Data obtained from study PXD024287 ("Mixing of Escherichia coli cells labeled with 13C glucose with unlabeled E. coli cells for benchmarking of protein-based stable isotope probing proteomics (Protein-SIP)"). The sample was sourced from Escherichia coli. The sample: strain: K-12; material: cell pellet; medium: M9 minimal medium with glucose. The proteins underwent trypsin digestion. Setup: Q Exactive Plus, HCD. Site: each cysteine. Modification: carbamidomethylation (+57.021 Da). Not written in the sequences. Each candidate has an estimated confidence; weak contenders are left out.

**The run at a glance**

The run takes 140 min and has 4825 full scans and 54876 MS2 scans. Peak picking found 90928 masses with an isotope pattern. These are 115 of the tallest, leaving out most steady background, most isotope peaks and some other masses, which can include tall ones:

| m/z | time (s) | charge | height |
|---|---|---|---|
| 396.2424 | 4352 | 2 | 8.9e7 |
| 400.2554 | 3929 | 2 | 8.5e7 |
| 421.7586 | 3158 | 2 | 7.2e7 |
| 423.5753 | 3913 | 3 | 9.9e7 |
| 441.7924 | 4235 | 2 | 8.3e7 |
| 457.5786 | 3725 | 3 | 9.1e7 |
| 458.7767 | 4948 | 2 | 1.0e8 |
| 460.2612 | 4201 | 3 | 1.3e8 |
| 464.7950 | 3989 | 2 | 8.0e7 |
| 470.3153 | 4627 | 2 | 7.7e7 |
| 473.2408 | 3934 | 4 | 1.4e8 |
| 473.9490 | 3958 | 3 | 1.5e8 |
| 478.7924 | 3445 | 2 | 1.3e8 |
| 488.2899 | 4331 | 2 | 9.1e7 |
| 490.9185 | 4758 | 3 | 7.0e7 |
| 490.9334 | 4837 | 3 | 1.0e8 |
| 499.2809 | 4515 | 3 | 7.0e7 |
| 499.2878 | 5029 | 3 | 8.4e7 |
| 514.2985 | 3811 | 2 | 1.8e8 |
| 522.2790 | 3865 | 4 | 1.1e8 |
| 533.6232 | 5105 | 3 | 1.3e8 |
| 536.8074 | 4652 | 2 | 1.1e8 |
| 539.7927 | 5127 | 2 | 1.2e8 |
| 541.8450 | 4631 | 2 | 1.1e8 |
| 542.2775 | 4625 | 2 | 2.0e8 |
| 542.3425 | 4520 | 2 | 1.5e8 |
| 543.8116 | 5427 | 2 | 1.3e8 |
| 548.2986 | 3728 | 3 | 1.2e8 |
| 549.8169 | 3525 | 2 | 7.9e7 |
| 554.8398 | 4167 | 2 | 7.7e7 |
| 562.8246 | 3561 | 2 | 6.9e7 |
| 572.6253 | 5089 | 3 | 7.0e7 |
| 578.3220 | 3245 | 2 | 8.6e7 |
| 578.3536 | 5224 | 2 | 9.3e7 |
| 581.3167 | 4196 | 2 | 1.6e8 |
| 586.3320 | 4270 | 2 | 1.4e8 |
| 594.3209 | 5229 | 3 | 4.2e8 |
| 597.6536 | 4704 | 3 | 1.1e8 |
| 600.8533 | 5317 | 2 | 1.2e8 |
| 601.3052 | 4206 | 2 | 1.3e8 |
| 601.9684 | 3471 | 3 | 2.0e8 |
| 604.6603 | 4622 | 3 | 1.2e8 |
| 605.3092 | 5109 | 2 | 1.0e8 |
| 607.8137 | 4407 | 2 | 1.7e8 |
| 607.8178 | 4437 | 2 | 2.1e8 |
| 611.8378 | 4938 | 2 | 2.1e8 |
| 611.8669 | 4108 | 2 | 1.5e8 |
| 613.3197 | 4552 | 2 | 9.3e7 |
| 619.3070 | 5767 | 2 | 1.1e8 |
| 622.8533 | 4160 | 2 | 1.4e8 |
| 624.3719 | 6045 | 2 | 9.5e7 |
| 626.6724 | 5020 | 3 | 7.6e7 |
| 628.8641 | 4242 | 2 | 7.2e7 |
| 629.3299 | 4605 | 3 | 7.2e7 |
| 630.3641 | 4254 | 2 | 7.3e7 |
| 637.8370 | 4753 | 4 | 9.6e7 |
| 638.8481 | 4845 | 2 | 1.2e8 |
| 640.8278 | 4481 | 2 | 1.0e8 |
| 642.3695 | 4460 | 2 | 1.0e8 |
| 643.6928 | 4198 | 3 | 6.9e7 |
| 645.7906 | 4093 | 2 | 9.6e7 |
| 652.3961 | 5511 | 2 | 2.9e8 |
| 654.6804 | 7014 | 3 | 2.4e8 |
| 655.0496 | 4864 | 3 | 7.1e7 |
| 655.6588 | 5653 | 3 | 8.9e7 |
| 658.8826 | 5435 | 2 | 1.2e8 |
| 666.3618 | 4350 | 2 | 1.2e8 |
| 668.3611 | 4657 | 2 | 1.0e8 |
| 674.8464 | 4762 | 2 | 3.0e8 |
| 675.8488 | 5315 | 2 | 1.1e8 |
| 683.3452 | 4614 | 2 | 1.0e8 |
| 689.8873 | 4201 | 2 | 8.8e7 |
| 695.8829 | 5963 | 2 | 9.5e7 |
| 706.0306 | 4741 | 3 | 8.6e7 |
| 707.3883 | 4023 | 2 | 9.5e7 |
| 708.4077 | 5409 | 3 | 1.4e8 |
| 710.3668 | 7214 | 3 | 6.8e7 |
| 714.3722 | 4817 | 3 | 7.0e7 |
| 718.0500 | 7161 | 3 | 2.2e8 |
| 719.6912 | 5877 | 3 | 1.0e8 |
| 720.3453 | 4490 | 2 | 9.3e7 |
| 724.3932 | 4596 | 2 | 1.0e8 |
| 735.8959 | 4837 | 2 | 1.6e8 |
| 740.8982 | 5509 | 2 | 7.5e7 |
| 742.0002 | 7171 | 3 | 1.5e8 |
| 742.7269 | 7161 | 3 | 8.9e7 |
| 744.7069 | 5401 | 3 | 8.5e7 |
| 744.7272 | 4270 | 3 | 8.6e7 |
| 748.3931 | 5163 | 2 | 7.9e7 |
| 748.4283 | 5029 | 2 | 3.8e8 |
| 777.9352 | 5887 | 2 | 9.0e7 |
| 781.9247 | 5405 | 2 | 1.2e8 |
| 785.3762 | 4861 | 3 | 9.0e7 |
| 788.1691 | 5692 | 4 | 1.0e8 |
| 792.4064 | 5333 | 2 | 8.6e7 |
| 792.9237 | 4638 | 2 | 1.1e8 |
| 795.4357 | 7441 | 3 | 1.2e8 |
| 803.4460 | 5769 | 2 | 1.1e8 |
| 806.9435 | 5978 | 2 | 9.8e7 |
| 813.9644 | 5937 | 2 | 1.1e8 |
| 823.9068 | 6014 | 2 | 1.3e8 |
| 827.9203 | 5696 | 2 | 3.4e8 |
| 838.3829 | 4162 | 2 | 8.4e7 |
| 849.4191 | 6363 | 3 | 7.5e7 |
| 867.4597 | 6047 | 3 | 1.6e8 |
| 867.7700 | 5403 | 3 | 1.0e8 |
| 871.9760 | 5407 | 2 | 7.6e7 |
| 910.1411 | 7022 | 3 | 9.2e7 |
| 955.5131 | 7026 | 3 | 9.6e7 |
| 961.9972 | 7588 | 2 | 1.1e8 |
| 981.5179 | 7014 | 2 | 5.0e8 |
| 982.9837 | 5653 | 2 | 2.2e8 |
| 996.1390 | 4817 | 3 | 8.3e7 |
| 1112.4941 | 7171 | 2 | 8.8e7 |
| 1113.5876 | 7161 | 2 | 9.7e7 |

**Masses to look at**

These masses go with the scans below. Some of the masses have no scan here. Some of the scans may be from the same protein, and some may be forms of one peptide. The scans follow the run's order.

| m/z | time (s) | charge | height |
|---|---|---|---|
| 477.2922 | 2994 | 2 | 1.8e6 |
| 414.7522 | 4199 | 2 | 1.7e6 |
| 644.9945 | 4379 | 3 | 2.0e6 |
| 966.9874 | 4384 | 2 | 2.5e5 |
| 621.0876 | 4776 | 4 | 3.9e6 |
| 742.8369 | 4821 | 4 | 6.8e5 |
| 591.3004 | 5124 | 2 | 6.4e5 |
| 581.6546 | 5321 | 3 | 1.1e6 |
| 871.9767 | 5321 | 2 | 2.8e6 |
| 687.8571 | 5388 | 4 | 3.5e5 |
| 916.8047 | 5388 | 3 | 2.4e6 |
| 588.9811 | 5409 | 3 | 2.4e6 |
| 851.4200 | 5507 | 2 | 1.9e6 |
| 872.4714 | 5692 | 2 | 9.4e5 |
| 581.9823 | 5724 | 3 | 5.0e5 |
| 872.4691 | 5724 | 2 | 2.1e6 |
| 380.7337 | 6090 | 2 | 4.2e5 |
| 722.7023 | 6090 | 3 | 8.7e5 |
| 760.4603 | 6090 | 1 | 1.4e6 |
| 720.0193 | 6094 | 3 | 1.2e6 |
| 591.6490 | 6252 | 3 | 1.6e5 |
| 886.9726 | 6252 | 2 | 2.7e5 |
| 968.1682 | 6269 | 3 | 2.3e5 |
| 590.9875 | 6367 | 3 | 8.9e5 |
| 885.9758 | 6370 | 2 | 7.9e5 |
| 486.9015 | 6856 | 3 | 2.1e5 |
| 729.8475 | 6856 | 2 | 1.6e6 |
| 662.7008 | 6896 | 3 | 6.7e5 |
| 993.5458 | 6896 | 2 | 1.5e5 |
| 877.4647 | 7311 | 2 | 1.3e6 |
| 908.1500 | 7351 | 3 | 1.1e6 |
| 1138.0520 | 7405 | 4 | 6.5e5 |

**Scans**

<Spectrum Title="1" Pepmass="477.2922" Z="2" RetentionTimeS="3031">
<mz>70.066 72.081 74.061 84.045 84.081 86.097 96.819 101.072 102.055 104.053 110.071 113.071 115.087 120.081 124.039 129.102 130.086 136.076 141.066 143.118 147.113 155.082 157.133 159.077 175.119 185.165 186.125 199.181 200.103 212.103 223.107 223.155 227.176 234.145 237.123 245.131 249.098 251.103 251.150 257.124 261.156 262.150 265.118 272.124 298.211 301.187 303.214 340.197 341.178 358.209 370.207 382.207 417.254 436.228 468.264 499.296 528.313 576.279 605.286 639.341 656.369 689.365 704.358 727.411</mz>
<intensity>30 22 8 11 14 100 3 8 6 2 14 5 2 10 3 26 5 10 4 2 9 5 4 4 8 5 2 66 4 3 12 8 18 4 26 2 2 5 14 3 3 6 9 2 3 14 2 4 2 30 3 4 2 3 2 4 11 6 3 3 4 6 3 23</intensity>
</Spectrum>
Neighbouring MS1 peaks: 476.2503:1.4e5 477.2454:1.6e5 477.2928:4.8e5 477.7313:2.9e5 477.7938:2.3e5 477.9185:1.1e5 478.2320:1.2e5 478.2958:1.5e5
Call: LIAQGLPNK (prob. 0.99)
Identified fragments: 70.066 [imm. P] | 84.045 [imm. Q-NH3] | 84.081 [imm. K-NH3] | 86.097 [imm. L/I] | 101.072 [imm. Q] | 129.102 [y1-H2O] | 130.086 [y1-NH3] | 147.113 [y1] | 199.181 [a2] | 200.103 [AQ internal] | 212.103 [PN internal] | 227.176 [b2] | 257.124 [AQG internal] | 261.156 [y2] | 298.211 [b3] | 340.197 [y3-H2O] | 341.178 [y3-NH3] | 358.209 [y3] | 370.207 [IAQG internal] | 382.207 [GLPN internal] | 528.313 [y5] | 639.341 [y6-NH3] | 656.369 [y6] | 727.411 [y7]

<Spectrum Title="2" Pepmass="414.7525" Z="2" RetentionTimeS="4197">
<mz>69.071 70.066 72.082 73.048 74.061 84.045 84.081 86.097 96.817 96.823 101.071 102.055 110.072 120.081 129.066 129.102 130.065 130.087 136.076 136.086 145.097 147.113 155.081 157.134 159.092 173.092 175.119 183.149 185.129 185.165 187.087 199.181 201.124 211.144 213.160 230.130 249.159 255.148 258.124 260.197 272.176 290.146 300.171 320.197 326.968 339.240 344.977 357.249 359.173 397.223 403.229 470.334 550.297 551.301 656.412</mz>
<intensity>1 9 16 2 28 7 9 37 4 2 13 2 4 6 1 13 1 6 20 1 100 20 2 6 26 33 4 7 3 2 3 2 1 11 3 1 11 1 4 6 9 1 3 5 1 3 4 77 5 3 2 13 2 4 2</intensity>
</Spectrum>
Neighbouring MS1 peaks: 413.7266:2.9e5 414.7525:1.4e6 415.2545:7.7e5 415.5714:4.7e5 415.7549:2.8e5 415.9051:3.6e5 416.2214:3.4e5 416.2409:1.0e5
Call: TAWIPLK (prob. 0.99)
Identified fragments: 70.066 [imm. P] | 74.061 [a1] | 84.081 [imm. K-NH3] | 86.097 [imm. L/I] | 129.102 [y1-H2O] | 130.087 [y1-NH3] | 145.097 [a2] | 147.113 [y1] | 155.081 [b2-H2O] | 159.092 [imm. W] | 173.092 [b2] | 183.149 [IP-CO internal] | 211.144 [IP internal] | 230.130 [AW-CO internal] | 258.124 [AW internal] | 260.197 [y2] | 272.176 [WI-CO internal] | 300.171 [WI internal] | 320.197 [y5-NH3++] | 339.240 [y3-H2O] | 357.249 [y3] | 359.173 [b3] | 397.223 [WIP internal] | 470.334 [y4] | 551.301 [b5-H2O] | 656.412 [y5]

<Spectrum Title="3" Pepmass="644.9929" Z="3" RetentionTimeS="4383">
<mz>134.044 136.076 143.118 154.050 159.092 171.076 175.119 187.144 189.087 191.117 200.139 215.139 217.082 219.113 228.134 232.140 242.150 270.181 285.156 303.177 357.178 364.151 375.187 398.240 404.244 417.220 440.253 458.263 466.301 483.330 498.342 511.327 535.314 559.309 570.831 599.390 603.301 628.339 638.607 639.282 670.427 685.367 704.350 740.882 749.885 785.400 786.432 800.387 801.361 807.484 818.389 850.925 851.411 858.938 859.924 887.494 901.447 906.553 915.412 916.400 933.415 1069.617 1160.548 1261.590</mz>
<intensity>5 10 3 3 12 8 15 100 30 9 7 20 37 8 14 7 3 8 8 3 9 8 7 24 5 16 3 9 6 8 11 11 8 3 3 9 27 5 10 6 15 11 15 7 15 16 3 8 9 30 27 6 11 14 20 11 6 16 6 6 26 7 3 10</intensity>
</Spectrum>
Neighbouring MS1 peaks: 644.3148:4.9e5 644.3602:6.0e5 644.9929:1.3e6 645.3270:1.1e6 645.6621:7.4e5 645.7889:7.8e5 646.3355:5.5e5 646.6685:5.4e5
Call: TLTDKLTNIDNTWNQR (prob. 0.90)
Identified fragments: 159.092 [imm. W] | 175.119 [y1] | 187.144 [a2] | 200.139 [NI-CO internal] | 215.139 [b2] | 228.134 [NI internal] | 303.177 [y2] | 417.220 [y3] | 458.263 [LTDK internal] | 559.309 [b5] | 603.301 [y4] | 704.350 [y5] | 749.885 [b13-H2O++] | 800.387 [y6-H2O] | 801.361 [y6-NH3] | 818.389 [y6] | 850.925 [y14-H2O++] | 851.411 [y14-NH3++] | 859.924 [y14++] | 915.412 [y7-H2O] | 933.415 [y7] | 1160.548 [y9] | 1261.590 [y10]
Further peaks fit a co-eluting peptide: SEFAENDAYVHATPLIR, charge 3, m/z 644.98; its peaks: 217.082 [b2] | 364.151 [b3] | 498.342 [y4] | 599.390 [y5] | 670.427 [y6] | 807.484 [y7] | 906.553 [y8] | 1069.617 [y9]

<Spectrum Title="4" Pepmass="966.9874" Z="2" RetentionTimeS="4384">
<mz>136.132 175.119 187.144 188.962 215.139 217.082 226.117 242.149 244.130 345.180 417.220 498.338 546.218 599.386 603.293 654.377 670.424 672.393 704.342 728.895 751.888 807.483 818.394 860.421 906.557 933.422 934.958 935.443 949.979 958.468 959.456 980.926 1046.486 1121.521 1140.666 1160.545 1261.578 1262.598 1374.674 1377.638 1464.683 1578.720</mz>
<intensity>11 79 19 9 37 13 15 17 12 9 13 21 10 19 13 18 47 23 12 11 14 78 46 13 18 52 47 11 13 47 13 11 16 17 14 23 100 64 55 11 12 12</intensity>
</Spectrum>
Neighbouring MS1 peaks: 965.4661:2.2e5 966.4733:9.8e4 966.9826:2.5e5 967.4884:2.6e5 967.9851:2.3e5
Same neutral mass as scan 3, in a different charge state and at about the same time. Shared peaks include that scan's y1, y3, y4, y5, y6, y7, y9 and y10.
Call: TLTDKLTNIDNTWNQR (prob. 0.90)
Identified fragments: 175.119 [y1] | 187.144 [a2] | 215.139 [b2] | 217.082 [TD internal] | 244.130 [DK internal] | 417.220 [y3] | 603.293 [y4] | 654.377 [b6-H2O] | 672.393 [b6] | 704.342 [y5] | 751.888 [y12++] | 818.394 [y6] | 933.422 [y7] | 958.468 [p-NH3++] | 1046.486 [y8] | 1160.545 [y9] | 1261.578 [y10] | 1374.674 [y11]

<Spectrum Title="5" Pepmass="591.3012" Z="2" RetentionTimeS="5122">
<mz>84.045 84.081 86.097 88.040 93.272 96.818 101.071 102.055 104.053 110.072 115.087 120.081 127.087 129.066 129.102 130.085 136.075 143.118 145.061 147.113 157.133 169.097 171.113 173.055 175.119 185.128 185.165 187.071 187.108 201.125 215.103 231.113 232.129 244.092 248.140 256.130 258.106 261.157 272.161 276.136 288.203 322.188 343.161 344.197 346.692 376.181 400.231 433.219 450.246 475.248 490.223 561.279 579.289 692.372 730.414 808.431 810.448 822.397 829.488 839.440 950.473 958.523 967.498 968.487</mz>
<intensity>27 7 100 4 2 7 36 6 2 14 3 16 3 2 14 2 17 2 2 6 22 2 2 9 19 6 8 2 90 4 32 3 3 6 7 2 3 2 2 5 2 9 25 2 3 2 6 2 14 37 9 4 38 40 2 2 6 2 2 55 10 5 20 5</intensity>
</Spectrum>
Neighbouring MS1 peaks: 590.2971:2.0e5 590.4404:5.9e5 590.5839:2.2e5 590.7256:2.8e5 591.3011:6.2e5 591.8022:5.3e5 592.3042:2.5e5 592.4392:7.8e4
Call: DVQFIEQFR (prob. 0.99)
Identified fragments: 84.045 [imm. E-H2O] | 86.097 [imm. L/I] | 88.040 [a1] | 101.071 [imm. Q] | 102.055 [imm. E] | 120.081 [imm. F] | 175.119 [y1] | 187.108 [a2] | 215.103 [b2] | 248.140 [QF-CO internal] | 261.157 [FI internal] | 276.136 [QF internal] | 322.188 [y2] | 343.161 [b3] | 346.692 [y5++] | 433.219 [y3-NH3] | 450.246 [y3] | 475.248 [y7-H2O++] | 561.279 [y4-H2O] | 579.289 [y4] | 692.372 [y5] | 839.440 [y6] | 950.473 [y7-NH3] | 967.498 [y7]

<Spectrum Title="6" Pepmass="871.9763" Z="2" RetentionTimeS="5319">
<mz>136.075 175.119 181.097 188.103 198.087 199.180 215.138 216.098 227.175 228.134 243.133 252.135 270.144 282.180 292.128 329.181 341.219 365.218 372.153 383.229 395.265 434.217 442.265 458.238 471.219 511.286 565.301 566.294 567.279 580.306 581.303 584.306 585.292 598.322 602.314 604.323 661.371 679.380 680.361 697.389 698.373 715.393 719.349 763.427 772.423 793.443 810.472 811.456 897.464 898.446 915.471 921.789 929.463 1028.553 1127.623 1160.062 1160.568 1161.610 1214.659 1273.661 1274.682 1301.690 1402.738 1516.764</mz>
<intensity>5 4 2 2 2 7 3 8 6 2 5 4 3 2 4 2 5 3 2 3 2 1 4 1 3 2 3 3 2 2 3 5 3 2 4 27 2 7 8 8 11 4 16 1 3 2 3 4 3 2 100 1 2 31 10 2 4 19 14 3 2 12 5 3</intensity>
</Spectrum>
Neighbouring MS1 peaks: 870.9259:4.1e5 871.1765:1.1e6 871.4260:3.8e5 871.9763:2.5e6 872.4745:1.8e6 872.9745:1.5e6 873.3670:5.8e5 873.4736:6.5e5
Call: ILNTSSVIPVDGLCVR (prob. 0.99)
Identified fragments: 175.119 [y1] | 188.103 [NT-CO internal] | 198.087 [NT-H2O internal] | 199.180 [a2] | 216.098 [NT internal] | 227.175 [b2] | 228.134 [LN internal] | 329.181 [LNT internal] | 341.219 [b3] | 434.217 [y3] | 442.265 [b4] | 458.238 [y8++] | 511.286 [b5-H2O] | 598.322 [b6-H2O] | 604.323 [y5] | 697.389 [b7-H2O] | 698.373 [b7-NH3] | 715.393 [b7] | 719.349 [y6] | 810.472 [b8-H2O] | 811.456 [b8-NH3] | 897.464 [y8-H2O] | 898.446 [y8-NH3] | 915.471 [y8] | 1028.553 [y9] | 1127.623 [y10] | 1214.659 [y11] | 1301.690 [y12] | 1402.738 [y13] | 1516.764 [y14]

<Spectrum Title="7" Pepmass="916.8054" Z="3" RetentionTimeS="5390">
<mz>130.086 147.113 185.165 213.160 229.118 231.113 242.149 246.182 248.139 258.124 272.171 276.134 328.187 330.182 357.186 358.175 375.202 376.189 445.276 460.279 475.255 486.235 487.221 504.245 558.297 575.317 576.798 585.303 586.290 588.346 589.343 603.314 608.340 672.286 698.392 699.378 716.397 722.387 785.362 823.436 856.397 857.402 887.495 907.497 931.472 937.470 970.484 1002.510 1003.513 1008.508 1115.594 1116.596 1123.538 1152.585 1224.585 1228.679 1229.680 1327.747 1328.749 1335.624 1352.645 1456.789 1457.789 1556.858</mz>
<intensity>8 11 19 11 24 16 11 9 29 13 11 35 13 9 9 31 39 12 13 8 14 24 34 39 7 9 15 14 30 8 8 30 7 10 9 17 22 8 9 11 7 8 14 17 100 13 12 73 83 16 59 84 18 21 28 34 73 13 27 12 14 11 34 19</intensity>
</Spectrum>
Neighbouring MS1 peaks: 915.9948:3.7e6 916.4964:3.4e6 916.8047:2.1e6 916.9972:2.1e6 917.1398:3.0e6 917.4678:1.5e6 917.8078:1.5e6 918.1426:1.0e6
Call: LVGTVNAGEEVTLLQTDANTNYAQVK (prob. 0.99)
Identified fragments: 130.086 [y1-NH3] | 147.113 [y1] | 185.165 [a2] | 213.160 [b2] | 246.182 [y2] | 445.276 [y4] | 608.340 [y5] | 722.387 [y6] | 823.436 [y7] | 937.470 [y8] | 970.484 [b10] | 1008.508 [y9] | 1123.538 [y10] | 1152.585 [b12-H2O] | 1224.585 [y11] | 1335.624 [y12-NH3] | 1352.645 [y12]
Further peaks fit a co-eluting peptide: QFVEVIIAPSASEEALK, charge 2, m/z 915.99; its peaks: 276.134 [b2] | 375.202 [b3] | 460.279 [y4] | 504.245 [b4] | 603.314 [b5] | 716.397 [b6] | 931.472 [y9] | 1002.510 [y10] | 1115.594 [y11] | 1228.679 [y12] | 1327.747 [y13] | 1456.789 [y14]

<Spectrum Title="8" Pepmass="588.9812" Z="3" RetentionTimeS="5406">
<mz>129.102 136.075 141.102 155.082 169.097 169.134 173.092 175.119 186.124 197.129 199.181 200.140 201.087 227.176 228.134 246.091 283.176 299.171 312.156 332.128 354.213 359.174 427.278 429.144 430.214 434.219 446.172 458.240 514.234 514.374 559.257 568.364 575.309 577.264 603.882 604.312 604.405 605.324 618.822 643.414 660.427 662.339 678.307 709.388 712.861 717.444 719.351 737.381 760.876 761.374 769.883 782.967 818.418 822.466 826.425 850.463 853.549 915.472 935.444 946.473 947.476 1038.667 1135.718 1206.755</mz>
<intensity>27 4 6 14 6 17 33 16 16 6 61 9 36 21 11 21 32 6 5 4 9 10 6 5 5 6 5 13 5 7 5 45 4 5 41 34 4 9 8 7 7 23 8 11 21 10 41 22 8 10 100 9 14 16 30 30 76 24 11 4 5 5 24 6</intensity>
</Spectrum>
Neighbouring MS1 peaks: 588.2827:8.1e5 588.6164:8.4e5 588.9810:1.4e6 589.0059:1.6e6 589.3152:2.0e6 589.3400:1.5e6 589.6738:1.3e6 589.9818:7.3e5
Call: not identified

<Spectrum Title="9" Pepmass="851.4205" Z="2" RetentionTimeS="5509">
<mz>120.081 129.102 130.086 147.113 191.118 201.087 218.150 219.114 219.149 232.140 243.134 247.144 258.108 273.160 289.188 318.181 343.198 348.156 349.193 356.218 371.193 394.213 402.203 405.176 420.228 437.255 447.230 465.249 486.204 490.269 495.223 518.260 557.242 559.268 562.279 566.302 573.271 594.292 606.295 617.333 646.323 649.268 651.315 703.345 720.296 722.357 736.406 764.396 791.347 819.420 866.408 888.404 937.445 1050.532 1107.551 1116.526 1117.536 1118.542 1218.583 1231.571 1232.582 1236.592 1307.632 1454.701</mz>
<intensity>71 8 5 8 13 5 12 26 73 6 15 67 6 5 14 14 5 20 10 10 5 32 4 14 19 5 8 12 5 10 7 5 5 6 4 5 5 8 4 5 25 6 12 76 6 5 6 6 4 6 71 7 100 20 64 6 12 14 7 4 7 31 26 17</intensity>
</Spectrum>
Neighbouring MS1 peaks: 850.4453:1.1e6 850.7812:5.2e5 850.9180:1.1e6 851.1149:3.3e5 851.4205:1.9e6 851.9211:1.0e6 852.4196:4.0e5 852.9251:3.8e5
Call: FVFAEGIAYGPEMAAK at M+1 (prob. 0.99)
Identified fragments: 120.081 [imm. F] | 129.102 [y1-H2O] | 130.086 [y1-NH3] | 147.113 [y1] | 191.118 [FA-CO internal] | 201.087 [AE internal] | 218.150 [y2] | 219.114 [FA internal] | 219.149 [a2] | 247.144 [b2] | 258.108 [AEG internal] | 289.188 [y3] | 318.181 [VFA internal] | 348.156 [FAE internal] | 371.193 [AEGI internal] | 394.213 [b3] | 405.176 [FAEG internal] | 420.228 [y4] | 437.255 [a4] | 465.249 [b4] | 594.292 [b5] | 646.323 [y6] | 651.315 [b6] | 703.345 [y7] | 736.406 [a7] | 764.396 [b7] | 866.408 [y8] | 937.445 [y9] | 1050.532 [y10] | 1107.551 [y11] | 1218.583 [y12-H2O] | 1236.592 [y12] | 1307.632 [y13] | 1454.701 [y14]

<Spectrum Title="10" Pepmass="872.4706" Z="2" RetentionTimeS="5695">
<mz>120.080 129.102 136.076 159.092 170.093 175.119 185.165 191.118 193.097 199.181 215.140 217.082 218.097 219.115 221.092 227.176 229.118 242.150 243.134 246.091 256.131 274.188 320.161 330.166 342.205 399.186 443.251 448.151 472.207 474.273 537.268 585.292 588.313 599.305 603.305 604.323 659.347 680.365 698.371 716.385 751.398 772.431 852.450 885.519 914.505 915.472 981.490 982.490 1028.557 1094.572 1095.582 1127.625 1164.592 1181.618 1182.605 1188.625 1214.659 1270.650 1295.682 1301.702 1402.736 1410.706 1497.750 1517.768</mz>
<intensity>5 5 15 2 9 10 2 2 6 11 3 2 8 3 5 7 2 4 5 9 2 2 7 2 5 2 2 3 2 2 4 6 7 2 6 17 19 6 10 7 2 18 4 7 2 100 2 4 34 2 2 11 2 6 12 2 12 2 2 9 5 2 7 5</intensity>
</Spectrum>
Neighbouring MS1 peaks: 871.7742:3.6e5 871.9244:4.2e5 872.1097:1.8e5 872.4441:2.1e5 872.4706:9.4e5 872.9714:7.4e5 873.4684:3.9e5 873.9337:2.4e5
Against scan 6, this peptide measures about 0.99 Da heavier. Recurring here: scan 6's y1, y5, y8, y9, y10, y11, y12 and y13. Shifted by that mass: that scan's b3 to 342.205, b4 to 443.251, b7 to 716.385, y14 to 1517.768.
Call: ILN(+0.98)TSSVIPVDGLCVR (prob. 0.99)
Identified fragments: 175.119 [y1] | 199.181 [a2] | 217.082 [N(+0.98)T internal] | 227.176 [b2] | 229.118 [LN(+0.98) internal] | 274.188 [y2] | 330.166 [LN(+0.98)T internal] | 342.205 [b3] | 443.251 [b4] | 599.305 [b6-H2O] | 604.323 [y5] | 698.371 [b7-H2O] | 716.385 [b7] | 915.472 [y8] | 1028.557 [y9] | 1127.625 [y10] | 1214.659 [y11] | 1301.702 [y12] | 1402.736 [y13] | 1517.768 [y14]

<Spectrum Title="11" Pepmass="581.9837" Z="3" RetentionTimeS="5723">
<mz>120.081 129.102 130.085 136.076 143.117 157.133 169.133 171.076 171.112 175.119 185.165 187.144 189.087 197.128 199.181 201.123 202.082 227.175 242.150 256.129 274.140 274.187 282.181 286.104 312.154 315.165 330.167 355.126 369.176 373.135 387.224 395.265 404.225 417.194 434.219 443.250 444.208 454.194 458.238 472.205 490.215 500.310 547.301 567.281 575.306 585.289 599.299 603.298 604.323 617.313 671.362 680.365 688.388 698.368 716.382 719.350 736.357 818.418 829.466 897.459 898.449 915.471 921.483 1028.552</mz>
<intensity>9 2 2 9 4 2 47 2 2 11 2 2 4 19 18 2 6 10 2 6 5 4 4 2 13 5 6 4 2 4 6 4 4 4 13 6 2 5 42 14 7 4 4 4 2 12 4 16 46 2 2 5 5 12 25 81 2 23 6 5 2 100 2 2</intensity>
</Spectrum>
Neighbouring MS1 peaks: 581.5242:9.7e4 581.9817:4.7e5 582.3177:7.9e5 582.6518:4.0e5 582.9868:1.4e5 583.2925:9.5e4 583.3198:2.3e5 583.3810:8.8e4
The same neutral mass as scan 10, at another charge and at about the same time. Shared peaks include scan 10's b2, b4, b7, y1, y2, y5, y8 and y9.
Call: ILN(+0.98)TSSVIPVDGLCVR (prob. 0.95)
Identified fragments: 143.117 [GL-CO internal] | 169.133 [PV-CO internal] | 171.076 [TS-H2O internal] | 171.112 [GL internal] | 175.119 [y1] | 189.087 [TS internal] | 197.128 [PV internal] | 199.181 [a2] | 227.175 [b2] | 256.129 [SSV-H2O internal] | 274.140 [SSV internal] | 274.187 [y2] | 312.154 [PVD internal] | 330.167 [LN(+0.98)T internal] | 369.176 [PVDG internal] | 387.224 [SSVI internal] | 417.194 [y3-NH3] | 434.219 [y3] | 443.250 [b4] | 458.238 [y8++] | 547.301 [y4] | 599.299 [b6-H2O] | 604.323 [y5] | 617.313 [b6] | 688.388 [a7] | 698.368 [b7-H2O] | 716.382 [b7] | 719.350 [y6] | 818.418 [y7] | 829.466 [b8] | 897.459 [y8-H2O] | 898.449 [y8-NH3] | 915.471 [y8] | 1028.552 [y9]

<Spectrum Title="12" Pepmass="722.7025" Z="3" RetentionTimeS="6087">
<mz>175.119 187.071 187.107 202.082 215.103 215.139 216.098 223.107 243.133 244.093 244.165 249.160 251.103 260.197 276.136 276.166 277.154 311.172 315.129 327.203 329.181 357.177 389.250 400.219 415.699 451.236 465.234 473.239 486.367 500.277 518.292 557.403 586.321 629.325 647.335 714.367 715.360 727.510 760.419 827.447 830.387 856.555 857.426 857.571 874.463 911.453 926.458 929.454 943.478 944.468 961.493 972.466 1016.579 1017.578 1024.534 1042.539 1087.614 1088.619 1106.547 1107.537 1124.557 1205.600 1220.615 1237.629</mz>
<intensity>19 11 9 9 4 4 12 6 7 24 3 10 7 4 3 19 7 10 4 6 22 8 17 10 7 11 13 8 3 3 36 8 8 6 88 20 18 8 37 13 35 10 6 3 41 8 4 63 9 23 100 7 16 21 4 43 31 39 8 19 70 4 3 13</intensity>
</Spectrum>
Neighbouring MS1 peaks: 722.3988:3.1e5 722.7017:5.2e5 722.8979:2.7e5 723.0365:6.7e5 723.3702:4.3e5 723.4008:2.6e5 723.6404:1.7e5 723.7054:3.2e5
Call: SQKELEDVLYSNLEELTR (prob. 0.99)
Identified fragments: 175.119 [y1] | 187.107 [DV-CO internal] | 202.082 [SN internal] | 215.103 [DV internal] | 215.139 [LT internal] | 216.098 [b2] | 223.107 [YS-CO internal] | 243.133 [EL internal] | 249.160 [LY-CO internal] | 251.103 [YS internal] | 276.166 [y2] | 277.154 [LY internal] | 389.250 [y3] | 415.699 [b7++] | 465.234 [b8++] | 473.239 [b4] | 500.277 [y4-H2O] | 518.292 [y4] | 586.321 [b5] | 629.325 [y5-H2O] | 647.335 [y5] | 715.360 [b6] | 760.419 [y6] | 830.387 [b7] | 857.426 [y7-NH3] | 874.463 [y7] | 911.453 [b8-H2O] | 929.454 [b8] | 943.478 [y8-H2O] | 944.468 [y8-NH3] | 961.493 [y8] | 1024.534 [b9-H2O] | 1042.539 [b9] | 1106.547 [y9-H2O] | 1107.537 [y9-NH3] | 1124.557 [y9] | 1205.600 [b10] | 1220.615 [y10-NH3] | 1237.629 [y10]
Further peaks fit a co-eluting peptide: GEGIACEAVALLIK, charge 2, m/z 722.40; its peaks: 187.071 [b2] | 244.093 [b3] | 260.197 [y2] | 357.177 [b4] | 486.367 [y4] | 557.403 [y5] | 727.510 [y7] | 856.555 [y8] | 1016.579 [y9] | 1087.614 [y10]

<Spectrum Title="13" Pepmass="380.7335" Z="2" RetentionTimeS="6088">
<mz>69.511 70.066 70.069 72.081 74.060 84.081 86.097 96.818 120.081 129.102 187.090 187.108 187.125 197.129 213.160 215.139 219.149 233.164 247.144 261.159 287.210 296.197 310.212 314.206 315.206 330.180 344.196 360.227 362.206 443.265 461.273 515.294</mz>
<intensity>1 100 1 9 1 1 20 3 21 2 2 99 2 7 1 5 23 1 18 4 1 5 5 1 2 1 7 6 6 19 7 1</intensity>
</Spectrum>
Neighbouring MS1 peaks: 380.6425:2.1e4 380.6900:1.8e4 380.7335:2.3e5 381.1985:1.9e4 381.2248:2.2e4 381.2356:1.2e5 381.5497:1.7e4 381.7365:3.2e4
Call: FVITLPA (prob. 0.95)
Identified fragments: 70.066 [imm. P] | 72.081 [imm. V] | 74.060 [imm. T] | 86.097 [imm. L/I] | 120.081 [imm. F] | 187.108 [y2] | 197.129 [IT-H2O internal] | 213.160 [VI internal] | 215.139 [IT internal] | 219.149 [a2] | 247.144 [b2] | 296.197 [VIT-H2O internal] | 314.206 [VIT internal] | 360.227 [b3] | 443.265 [b4-H2O] | 461.273 [b4]

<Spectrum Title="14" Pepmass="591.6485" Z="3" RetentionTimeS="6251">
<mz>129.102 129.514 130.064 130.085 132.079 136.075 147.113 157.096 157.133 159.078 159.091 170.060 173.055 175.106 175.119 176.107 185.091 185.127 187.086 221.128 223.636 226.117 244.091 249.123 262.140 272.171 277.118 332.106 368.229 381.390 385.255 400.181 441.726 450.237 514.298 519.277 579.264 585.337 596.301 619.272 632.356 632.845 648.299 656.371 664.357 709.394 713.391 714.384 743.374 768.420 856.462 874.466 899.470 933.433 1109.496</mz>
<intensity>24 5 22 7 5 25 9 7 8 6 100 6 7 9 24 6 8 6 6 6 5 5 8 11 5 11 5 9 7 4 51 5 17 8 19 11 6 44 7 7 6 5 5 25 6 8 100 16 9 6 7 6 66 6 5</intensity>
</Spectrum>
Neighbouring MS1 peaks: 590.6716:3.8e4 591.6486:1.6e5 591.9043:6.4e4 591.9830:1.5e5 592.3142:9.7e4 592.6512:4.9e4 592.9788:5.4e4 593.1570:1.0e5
Call: FTVGDQLLWGAAEPLR (prob. 0.99)
Identified fragments: 129.102 [VG-CO internal] | 157.096 [VG internal] | 159.091 [imm. W] | 173.055 [GD internal] | 175.119 [y1] | 221.128 [a2] | 244.091 [DQ internal] | 249.123 [b2] | 368.229 [y3-NH3] | 385.255 [y3] | 400.181 [VGDQ internal] | 441.726 [y8-NH3++] | 450.237 [y8++] | 514.298 [y4] | 585.337 [y5] | 648.299 [b6] | 656.371 [y6] | 713.391 [y7] | 743.374 [b7-H2O] | 856.462 [b8-H2O] | 874.466 [b8] | 899.470 [y8]

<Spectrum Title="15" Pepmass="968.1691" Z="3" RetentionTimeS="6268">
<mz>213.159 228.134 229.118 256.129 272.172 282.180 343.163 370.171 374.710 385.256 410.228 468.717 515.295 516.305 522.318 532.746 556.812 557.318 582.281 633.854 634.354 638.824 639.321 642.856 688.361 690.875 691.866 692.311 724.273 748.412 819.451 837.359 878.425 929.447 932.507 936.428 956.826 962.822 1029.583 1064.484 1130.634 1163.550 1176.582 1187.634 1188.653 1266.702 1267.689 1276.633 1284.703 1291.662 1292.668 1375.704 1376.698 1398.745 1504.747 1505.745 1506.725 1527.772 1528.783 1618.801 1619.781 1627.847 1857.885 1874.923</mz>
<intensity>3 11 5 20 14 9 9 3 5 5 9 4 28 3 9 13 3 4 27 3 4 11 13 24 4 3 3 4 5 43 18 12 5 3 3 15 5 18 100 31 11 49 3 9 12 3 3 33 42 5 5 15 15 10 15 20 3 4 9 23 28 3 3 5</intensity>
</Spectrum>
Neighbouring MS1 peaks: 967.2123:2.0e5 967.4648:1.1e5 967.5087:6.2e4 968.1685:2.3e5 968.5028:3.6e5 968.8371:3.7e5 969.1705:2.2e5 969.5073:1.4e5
Call: CQ(-17.03)TVDHLVQVIVENPGTPIAPEHLPR (prob. 0.70)
Identified fragments: 213.159 [LV internal] | 228.134 [VQ internal] | 229.118 [VE internal] | 256.129 [PGT internal] | 272.172 [y2] | 282.180 [PIA internal] | 343.163 [VEN internal] | 370.171 [NPGT internal] | 374.710 [y6++] | 385.256 [y3] | 410.228 [y7++] | 468.717 [b8++] | 515.295 [y9++] | 522.318 [y4] | 532.746 [b9++] | 556.812 [y10-H2O++] | 557.318 [y10-H2O++ iso1] | 582.281 [b10++] | 633.854 [y12-H2O++] | 634.354 [y12-NH3++] | 638.824 [b11++] | 639.321 [b11++ iso1] | 642.856 [y12++] | 688.361 [b12++] | 690.875 [y13-H2O++] | 724.273 [b6] | 748.412 [y6] | 819.451 [y7] | 837.359 [b7] | 878.425 [b16-NH3++] | 936.428 [b8] | 1029.583 [y9] | 1064.484 [b9] | 1130.634 [y10] | 1163.550 [b10] | 1266.702 [y12-H2O] | 1267.689 [y12-NH3] | 1276.633 [b11] | 1284.703 [y12] | 1375.704 [b12] | 1376.698 [b12 iso1] | 1398.745 [y13] | 1504.747 [b13] | 1505.745 [b13 iso1] | 1527.772 [y14] | 1618.801 [b14]

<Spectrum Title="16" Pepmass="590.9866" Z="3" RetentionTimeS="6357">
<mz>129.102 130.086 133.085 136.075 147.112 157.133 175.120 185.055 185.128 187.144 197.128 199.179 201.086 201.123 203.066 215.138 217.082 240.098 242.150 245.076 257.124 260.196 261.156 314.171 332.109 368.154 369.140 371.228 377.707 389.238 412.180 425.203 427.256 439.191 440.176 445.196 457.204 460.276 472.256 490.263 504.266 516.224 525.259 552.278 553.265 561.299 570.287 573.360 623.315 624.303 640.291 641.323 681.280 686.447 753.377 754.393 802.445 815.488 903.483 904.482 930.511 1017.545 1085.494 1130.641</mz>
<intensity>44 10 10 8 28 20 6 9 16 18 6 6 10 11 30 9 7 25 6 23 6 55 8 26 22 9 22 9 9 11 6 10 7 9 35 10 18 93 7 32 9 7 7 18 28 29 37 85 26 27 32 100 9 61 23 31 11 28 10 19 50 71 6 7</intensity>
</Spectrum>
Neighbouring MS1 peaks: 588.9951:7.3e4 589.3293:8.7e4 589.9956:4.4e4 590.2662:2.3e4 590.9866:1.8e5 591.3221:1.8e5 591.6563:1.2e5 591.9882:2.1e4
Call: QQEALALSDELIAELK (prob. 0.99)
Identified fragments: 129.102 [y1-H2O] | 130.086 [y1-NH3] | 147.112 [y1] | 157.133 [AL-CO internal] | 185.055 [SD-H2O internal] | 185.128 [AL internal] | 201.086 [EA internal] | 201.123 [LS internal] | 203.066 [SD internal] | 217.082 [DE-CO internal] | 240.098 [b2-NH3] | 245.076 [DE internal] | 257.124 [b2] | 260.196 [y2] | 314.171 [EAL internal] | 332.109 [SDE internal] | 368.154 [b3-H2O] | 369.140 [b3-NH3] | 371.228 [y3-H2O] | 389.238 [y3] | 427.256 [ELIA internal] | 439.191 [b4-H2O] | 440.176 [b4-NH3] | 457.204 [b4] | 460.276 [y4] | 552.278 [b5-H2O] | 553.265 [b5-NH3] | 570.287 [b5] | 573.360 [y5] | 623.315 [b6-H2O] | 624.303 [b6-NH3] | 641.323 [b6] | 686.447 [y6] | 815.488 [y7] | 930.511 [y8] | 1017.545 [y9]

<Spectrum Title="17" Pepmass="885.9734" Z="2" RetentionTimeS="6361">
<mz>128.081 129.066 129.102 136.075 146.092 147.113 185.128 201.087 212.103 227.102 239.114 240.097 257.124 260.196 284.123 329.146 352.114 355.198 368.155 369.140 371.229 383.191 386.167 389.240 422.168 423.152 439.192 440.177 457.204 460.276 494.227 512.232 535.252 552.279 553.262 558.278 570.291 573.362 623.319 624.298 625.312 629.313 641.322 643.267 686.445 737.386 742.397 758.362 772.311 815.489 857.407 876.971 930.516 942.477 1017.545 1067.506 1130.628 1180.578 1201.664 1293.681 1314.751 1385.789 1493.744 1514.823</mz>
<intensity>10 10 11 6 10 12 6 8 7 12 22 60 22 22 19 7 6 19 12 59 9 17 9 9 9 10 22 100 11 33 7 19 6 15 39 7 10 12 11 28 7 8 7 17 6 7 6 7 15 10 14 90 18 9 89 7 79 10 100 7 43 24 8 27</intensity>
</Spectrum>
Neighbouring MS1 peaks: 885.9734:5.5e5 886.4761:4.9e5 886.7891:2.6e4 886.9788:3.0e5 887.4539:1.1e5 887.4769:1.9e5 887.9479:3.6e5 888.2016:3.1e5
Same neutral mass as scan 16, in a different charge state and at about the same time. The peaks in common include scan 16's y2, y3, y4, y5, y6, y7, y8 and y9.
Call: QQEALALSDELIAELK (prob. 0.90)
Identified fragments: 129.102 [y1-H2O] | 147.113 [y1] | 185.128 [AL internal] | 201.087 [EA internal] | 239.114 [b2-H2O] | 240.097 [b2-NH3] | 257.124 [b2] | 260.196 [y2] | 329.146 [QEA internal] | 368.155 [b3-H2O] | 369.140 [b3-NH3] | 371.229 [y3-H2O] | 386.167 [b3] | 389.240 [y3] | 439.192 [b4-H2O] | 440.177 [b4-NH3] | 457.204 [b4] | 460.276 [y4] | 552.279 [b5-H2O] | 553.262 [b5-NH3] | 570.291 [b5] | 573.362 [y5] | 623.319 [b6-H2O] | 624.298 [b6-NH3] | 641.322 [b6] | 686.445 [y6] | 737.386 [b7-NH3] | 815.489 [y7] | 876.971 [p-H2O++] | 930.516 [y8] | 1017.545 [y9] | 1067.506 [b10-H2O] | 1130.628 [y10] | 1180.578 [b11-H2O] | 1201.664 [y11] | 1293.681 [b12-H2O] | 1314.751 [y12] | 1385.789 [y13] | 1493.744 [b14-H2O] | 1514.823 [y14]

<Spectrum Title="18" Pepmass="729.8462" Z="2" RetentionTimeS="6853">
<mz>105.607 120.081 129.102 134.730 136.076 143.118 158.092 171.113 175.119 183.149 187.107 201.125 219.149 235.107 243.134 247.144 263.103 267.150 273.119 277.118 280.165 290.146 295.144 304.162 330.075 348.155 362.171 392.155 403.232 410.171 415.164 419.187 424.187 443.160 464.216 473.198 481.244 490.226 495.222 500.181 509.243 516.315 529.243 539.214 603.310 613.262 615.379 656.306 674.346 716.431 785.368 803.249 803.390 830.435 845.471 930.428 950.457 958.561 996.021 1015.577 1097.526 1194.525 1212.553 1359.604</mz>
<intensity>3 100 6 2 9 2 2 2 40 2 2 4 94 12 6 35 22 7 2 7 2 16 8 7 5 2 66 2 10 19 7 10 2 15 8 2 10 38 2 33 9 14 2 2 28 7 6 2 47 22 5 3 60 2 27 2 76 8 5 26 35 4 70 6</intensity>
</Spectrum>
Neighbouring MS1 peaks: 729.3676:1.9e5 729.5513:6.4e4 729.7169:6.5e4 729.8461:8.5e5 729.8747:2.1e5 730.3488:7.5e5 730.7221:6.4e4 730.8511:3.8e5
Call: VFDFFEALAEDR (prob. 0.99)
Identified fragments: 120.081 [imm. F] | 158.092 [y1-NH3] | 175.119 [y1] | 219.149 [a2] | 235.107 [FD-CO internal] | 247.144 [b2] | 263.103 [FD internal] | 267.150 [FF-CO internal] | 273.119 [y2-NH3] | 277.118 [FE internal] | 290.146 [y2] | 295.144 [FF internal] | 348.155 [FEA internal] | 362.171 [b3] | 410.171 [FDF internal] | 419.187 [y3] | 424.187 [FFE internal] | 473.198 [y4-NH3] | 481.244 [a4] | 490.226 [y4] | 495.222 [FFEA internal] | 509.243 [b4] | 539.214 [DFFE internal] | 603.310 [y5] | 656.306 [b5] | 674.346 [y6] | 803.390 [y7] | 950.457 [y8] | 1097.526 [y9] | 1212.553 [y10]

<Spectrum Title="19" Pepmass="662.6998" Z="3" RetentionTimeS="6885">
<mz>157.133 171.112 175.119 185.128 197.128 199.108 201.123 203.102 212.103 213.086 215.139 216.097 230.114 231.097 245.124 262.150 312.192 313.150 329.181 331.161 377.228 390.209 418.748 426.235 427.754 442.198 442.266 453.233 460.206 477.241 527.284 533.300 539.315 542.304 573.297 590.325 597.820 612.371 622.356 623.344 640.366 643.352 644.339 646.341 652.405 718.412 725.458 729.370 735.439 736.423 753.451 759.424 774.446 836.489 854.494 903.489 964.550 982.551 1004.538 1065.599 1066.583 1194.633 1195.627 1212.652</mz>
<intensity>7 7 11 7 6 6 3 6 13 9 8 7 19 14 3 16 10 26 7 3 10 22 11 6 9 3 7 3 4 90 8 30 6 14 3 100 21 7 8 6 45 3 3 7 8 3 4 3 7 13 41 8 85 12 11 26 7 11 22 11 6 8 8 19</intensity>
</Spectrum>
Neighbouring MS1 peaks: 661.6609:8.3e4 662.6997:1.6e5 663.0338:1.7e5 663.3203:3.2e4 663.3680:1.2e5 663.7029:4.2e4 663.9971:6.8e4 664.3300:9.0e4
Call: TPITNLITQTEIALSQSR (prob. 0.98)
Identified fragments: 157.133 [IA-CO internal] | 171.112 [a2] | 175.119 [y1] | 185.128 [IA internal] | 197.128 [IT-H2O internal] | 199.108 [b2] | 201.123 [LS internal] | 203.102 [TE-CO internal] | 212.103 [TQ-H2O internal] | 213.086 [TE-H2O internal] | 215.139 [IT internal] | 216.097 [TN internal] | 230.114 [TQ internal] | 231.097 [TE internal] | 245.124 [y2-NH3] | 262.150 [y2] | 312.192 [b3] | 313.150 [TQT-H2O internal] | 329.181 [ITN internal] | 331.161 [TQT internal] | 390.209 [y3] | 426.235 [PITN internal] | 442.266 [ITNL internal] | 460.206 [TQTE internal] | 477.241 [y4] | 527.284 [b5] | 539.315 [PITNL internal] | 573.297 [y5-NH3] | 590.325 [y5] | 612.371 [a6] | 622.356 [b6-H2O] | 623.344 [b6-NH3] | 640.366 [b6] | 643.352 [y6-H2O] | 644.339 [y6-NH3] | 652.405 [PITNLI internal] | 725.458 [a7] | 735.439 [b7-H2O] | 736.423 [b7-NH3] | 753.451 [b7] | 774.446 [y7] | 836.489 [b8-H2O] | 854.494 [b8] | 903.489 [y8] | 964.550 [b9-H2O] | 982.551 [b9] | 1004.538 [y9] | 1065.599 [b10-H2O] | 1066.583 [b10-NH3] | 1194.633 [b11-H2O] | 1195.627 [b11-NH3] | 1212.652 [b11]

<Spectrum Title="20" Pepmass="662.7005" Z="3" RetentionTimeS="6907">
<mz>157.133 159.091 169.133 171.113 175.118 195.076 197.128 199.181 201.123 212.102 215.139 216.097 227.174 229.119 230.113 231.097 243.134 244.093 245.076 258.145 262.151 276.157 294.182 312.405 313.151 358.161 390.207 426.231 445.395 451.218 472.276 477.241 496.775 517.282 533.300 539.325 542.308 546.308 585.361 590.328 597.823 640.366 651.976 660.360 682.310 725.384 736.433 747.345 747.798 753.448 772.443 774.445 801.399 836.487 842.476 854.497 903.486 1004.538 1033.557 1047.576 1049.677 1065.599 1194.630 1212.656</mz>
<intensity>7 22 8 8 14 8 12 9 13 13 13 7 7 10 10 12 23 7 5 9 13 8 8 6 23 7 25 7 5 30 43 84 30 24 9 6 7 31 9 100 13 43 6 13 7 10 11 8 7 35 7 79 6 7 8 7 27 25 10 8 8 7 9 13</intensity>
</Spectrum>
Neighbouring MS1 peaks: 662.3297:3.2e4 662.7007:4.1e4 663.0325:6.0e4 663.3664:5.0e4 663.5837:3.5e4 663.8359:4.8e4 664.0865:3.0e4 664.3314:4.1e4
The same precursor as scan 19 and at about the same time. The peaks in common include that scan's y1, y2, y3, y4, y5, y7, y8 and y9.
Call: TPITNLITQTEIALSQSR (prob. 0.98)
Identified fragments: 171.113 [a2] | 175.118 [y1] | 197.128 [IT-H2O internal] | 199.181 [LI-CO internal] | 201.123 [LS internal] | 212.102 [TQ-H2O internal] | 215.139 [IT internal] | 216.097 [TN internal] | 227.174 [LI internal] | 230.113 [TQ internal] | 231.097 [TE internal] | 243.134 [EI internal] | 262.151 [y2] | 294.182 [b3-H2O] | 390.207 [y3] | 426.231 [PITN internal] | 477.241 [y4] | 590.328 [y5] | 640.366 [b6] | 753.448 [b7] | 774.445 [y7] | 836.487 [b8-H2O] | 854.497 [b8] | 903.486 [y8] | 1004.538 [y9] | 1065.599 [b10-H2O] | 1194.630 [b11-H2O] | 1212.656 [b11]

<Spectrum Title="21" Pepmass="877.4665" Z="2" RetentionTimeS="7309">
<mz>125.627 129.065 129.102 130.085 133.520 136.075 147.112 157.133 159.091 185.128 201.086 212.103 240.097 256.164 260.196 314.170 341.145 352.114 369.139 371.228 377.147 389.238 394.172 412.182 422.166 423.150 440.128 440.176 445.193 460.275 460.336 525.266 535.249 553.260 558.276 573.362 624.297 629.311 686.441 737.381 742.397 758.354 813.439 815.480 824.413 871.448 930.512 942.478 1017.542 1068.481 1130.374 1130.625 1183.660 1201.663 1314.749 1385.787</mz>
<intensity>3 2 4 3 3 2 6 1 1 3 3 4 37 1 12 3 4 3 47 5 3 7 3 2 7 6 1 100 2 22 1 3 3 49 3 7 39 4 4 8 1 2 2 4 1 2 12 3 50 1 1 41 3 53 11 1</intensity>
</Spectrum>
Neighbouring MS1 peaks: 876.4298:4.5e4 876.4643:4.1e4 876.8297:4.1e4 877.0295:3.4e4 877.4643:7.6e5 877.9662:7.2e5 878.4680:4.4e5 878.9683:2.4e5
Compared with scan 17, the neutral mass is about 17.01 Da lighter. Shared peaks include scan 17's y6, y7, y8, y9, y10, y11, y12 and y13. Shifted by that mass: that scan's b6 to 624.297.
Call: (-17.03)-QQEALALSDELIAELK (prob. 0.99)
Identified fragments: 129.102 [y1-H2O] | 130.085 [y1-NH3] | 147.112 [y1] | 157.133 [AL-CO internal] | 185.128 [AL internal] | 201.086 [EA internal] | 212.103 [a2] | 240.097 [b2] | 256.164 [ALA internal] | 260.196 [y2] | 314.170 [EAL internal] | 341.145 [a3] | 352.114 [b3-NH3] | 369.139 [b3] | 371.228 [y3-H2O] | 389.238 [y3] | 412.182 [a4] | 422.166 [b4-H2O] | 423.150 [b4-NH3] | 440.176 [b4] | 445.193 [LSDE internal] | 460.275 [y4] | 525.266 [a5] | 535.249 [b5-H2O] | 553.260 [b5] | 573.362 [y5] | 624.297 [b6] | 686.441 [y6] | 737.381 [b7] | 813.439 [y15-NH3++] | 815.480 [y7] | 824.413 [b8] | 930.512 [y8] | 1017.542 [y9] | 1068.481 [b10] | 1130.625 [y10] | 1183.660 [y11-H2O] | 1201.663 [y11] | 1314.749 [y12] | 1385.787 [y13]

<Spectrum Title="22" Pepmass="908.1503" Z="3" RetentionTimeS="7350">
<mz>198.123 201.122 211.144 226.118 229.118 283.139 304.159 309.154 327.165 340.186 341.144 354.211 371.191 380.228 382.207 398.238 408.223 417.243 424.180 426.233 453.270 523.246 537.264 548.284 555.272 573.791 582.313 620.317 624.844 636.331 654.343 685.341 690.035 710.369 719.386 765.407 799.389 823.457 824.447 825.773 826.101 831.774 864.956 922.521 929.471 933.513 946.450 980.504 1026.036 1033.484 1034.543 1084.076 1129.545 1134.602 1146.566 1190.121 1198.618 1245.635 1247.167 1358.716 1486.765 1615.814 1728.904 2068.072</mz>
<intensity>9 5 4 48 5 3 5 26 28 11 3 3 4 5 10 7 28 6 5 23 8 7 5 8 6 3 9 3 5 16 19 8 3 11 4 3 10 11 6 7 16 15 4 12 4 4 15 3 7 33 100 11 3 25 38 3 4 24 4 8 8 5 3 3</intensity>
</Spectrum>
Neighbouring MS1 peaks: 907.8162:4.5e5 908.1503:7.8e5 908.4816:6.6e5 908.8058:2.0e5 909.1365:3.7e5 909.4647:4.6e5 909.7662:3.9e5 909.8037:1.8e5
Call: LDPQTVPIELEQLVLSFNHMIER at M+1 (prob. 0.99)
Identified fragments: 198.123 [PQ-CO internal] | 201.122 [a2] | 211.144 [PI internal] | 226.118 [PQ internal] | 229.118 [b2] | 304.159 [y2] | 309.154 [PQT-H2O internal] | 327.165 [PQT internal] | 340.186 [PIE internal] | 341.144 [DPQ internal] | 371.191 [LEQ internal] | 417.243 [y3] | 426.233 [PQTV internal] | 453.270 [PIEL internal] | 537.264 [b5-H2O] | 548.284 [y4] | 555.272 [b5] | 573.791 [y9++] | 582.313 [PIELE internal] | 636.331 [b6-H2O] | 654.343 [b6] | 685.341 [y5] | 710.369 [PIELEQ internal] | 799.389 [y6] | 831.774 [y21+++] | 864.956 [y14++] | 929.471 [y15++] | 946.450 [y7] | 1026.036 [y17-NH3++] | 1033.484 [y8] | 1034.543 [y17++] | 1084.076 [y18++] | 1129.545 [y9-NH3] | 1134.602 [y19++] | 1146.566 [y9] | 1190.121 [y20-NH3++] | 1198.618 [y20++] | 1245.635 [y10] | 1247.167 [y21++] | 1358.716 [y11] | 1486.765 [y12] | 1615.814 [y13] | 1728.904 [y14] | 2068.072 [y17]

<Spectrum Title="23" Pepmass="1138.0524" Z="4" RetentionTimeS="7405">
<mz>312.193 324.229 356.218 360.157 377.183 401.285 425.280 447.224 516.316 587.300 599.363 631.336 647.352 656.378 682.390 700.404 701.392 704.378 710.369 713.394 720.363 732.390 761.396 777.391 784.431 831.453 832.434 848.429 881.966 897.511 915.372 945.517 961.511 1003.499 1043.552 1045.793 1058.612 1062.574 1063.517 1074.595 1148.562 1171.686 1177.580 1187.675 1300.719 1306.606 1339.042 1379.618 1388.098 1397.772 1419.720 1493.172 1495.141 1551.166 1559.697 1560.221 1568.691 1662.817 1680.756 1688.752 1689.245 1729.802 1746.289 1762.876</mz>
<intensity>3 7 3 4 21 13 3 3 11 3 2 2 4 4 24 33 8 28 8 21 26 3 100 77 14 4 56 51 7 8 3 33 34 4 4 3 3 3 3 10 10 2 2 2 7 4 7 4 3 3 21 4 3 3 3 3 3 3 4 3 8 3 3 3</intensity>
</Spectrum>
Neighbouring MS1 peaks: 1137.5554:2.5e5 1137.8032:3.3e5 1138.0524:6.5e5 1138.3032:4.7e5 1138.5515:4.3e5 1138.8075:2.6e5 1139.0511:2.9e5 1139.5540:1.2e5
Call: no peptide assigned

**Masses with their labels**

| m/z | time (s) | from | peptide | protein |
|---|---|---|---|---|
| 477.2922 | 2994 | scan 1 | LIAQGLPNK | narL |
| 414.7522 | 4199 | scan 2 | TAWIPLK | ygiM |
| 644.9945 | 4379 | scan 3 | TLTDKLTNIDNTWNQR | ygiM |
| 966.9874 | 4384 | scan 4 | TLTDKLTNIDNTWNQR | ygiM |
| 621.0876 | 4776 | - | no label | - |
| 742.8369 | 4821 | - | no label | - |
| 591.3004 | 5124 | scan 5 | DVQFIEQFR | rlmI |
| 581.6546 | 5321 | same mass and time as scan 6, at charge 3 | ILNTSSVIPVDGLCVR | asd |
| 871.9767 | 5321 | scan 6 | ILNTSSVIPVDGLCVR | asd |
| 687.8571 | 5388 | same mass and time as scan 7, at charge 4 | LVGTVNAGEEVTLLQTDANTNYAQVK | ygiM |
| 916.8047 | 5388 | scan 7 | LVGTVNAGEEVTLLQTDANTNYAQVK | ygiM |
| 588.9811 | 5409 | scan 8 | no label | - |
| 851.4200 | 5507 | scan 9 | FVFAEGIAYGPEMAAK at M+1 | azoR |
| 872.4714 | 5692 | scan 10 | ILN(+0.98)TSSVIPVDGLCVR | asd |
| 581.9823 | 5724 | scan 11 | ILN(+0.98)TSSVIPVDGLCVR | asd |
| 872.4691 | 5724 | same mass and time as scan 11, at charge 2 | ILN(+0.98)TSSVIPVDGLCVR | asd |
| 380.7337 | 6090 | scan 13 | FVITLPA | cusS |
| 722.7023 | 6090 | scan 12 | SQKELEDVLYSNLEELTR | cusS |
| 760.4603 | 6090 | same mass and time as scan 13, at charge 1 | FVITLPA | cusS |
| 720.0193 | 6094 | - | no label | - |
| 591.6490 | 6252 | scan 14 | FTVGDQLLWGAAEPLR | asd |
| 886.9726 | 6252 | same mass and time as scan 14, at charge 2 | FTVGDQLLWGAAEPLR | asd |
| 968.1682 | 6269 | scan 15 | CQ(-17.03)TVDHLVQVIVENPGTPIAPEHLPR (uncertain) | cusS, if the peptide is right |
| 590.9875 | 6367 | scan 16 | QQEALALSDELIAELK | azoR |
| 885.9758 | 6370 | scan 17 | QQEALALSDELIAELK | azoR |
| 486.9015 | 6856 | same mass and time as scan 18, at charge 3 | VFDFFEALAEDR | cusS |
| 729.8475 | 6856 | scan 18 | VFDFFEALAEDR | cusS |
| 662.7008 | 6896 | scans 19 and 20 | TPITNLITQTEIALSQSR | cusS |
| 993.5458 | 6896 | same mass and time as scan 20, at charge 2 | TPITNLITQTEIALSQSR | cusS |
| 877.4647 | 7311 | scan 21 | (-17.03)-QQEALALSDELIAELK | azoR |
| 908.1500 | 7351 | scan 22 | LDPQTVPIELEQLVLSFNHMIER at M+1 | cusS |
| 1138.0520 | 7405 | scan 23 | no label | - |

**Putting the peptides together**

- Scans 2, 3, 4 and 7: 3 peptides of Uncharacterized protein YgiM (ygiM, P0ADU0). These scans cover residues 46-71, 77-83 and 104-119 of its 206 residues.
- Scans 6, 10, 11 and 14: 2 peptides of Aspartate-semialdehyde dehydrogenase (asd, P0A9R0). These scans cover residues 252-267 and 345-360 of its 367 residues.
- Scans 9, 16, 17 and 21: 2 peptides of FMN-dependent NADH:quinone oxidoreductase (azoR, P41407). These scans cover residues 70-85 and 171-186 of its 201 residues.
- Scans 12, 13, 18, 19, 20 and 22: 5 peptides of Sensor histidine kinase CusS (cusS, P77485). These scans cover residues 232-254, 275-310, 345-356 and 474-480 of its 480 residues. Scan 15 may belong here too.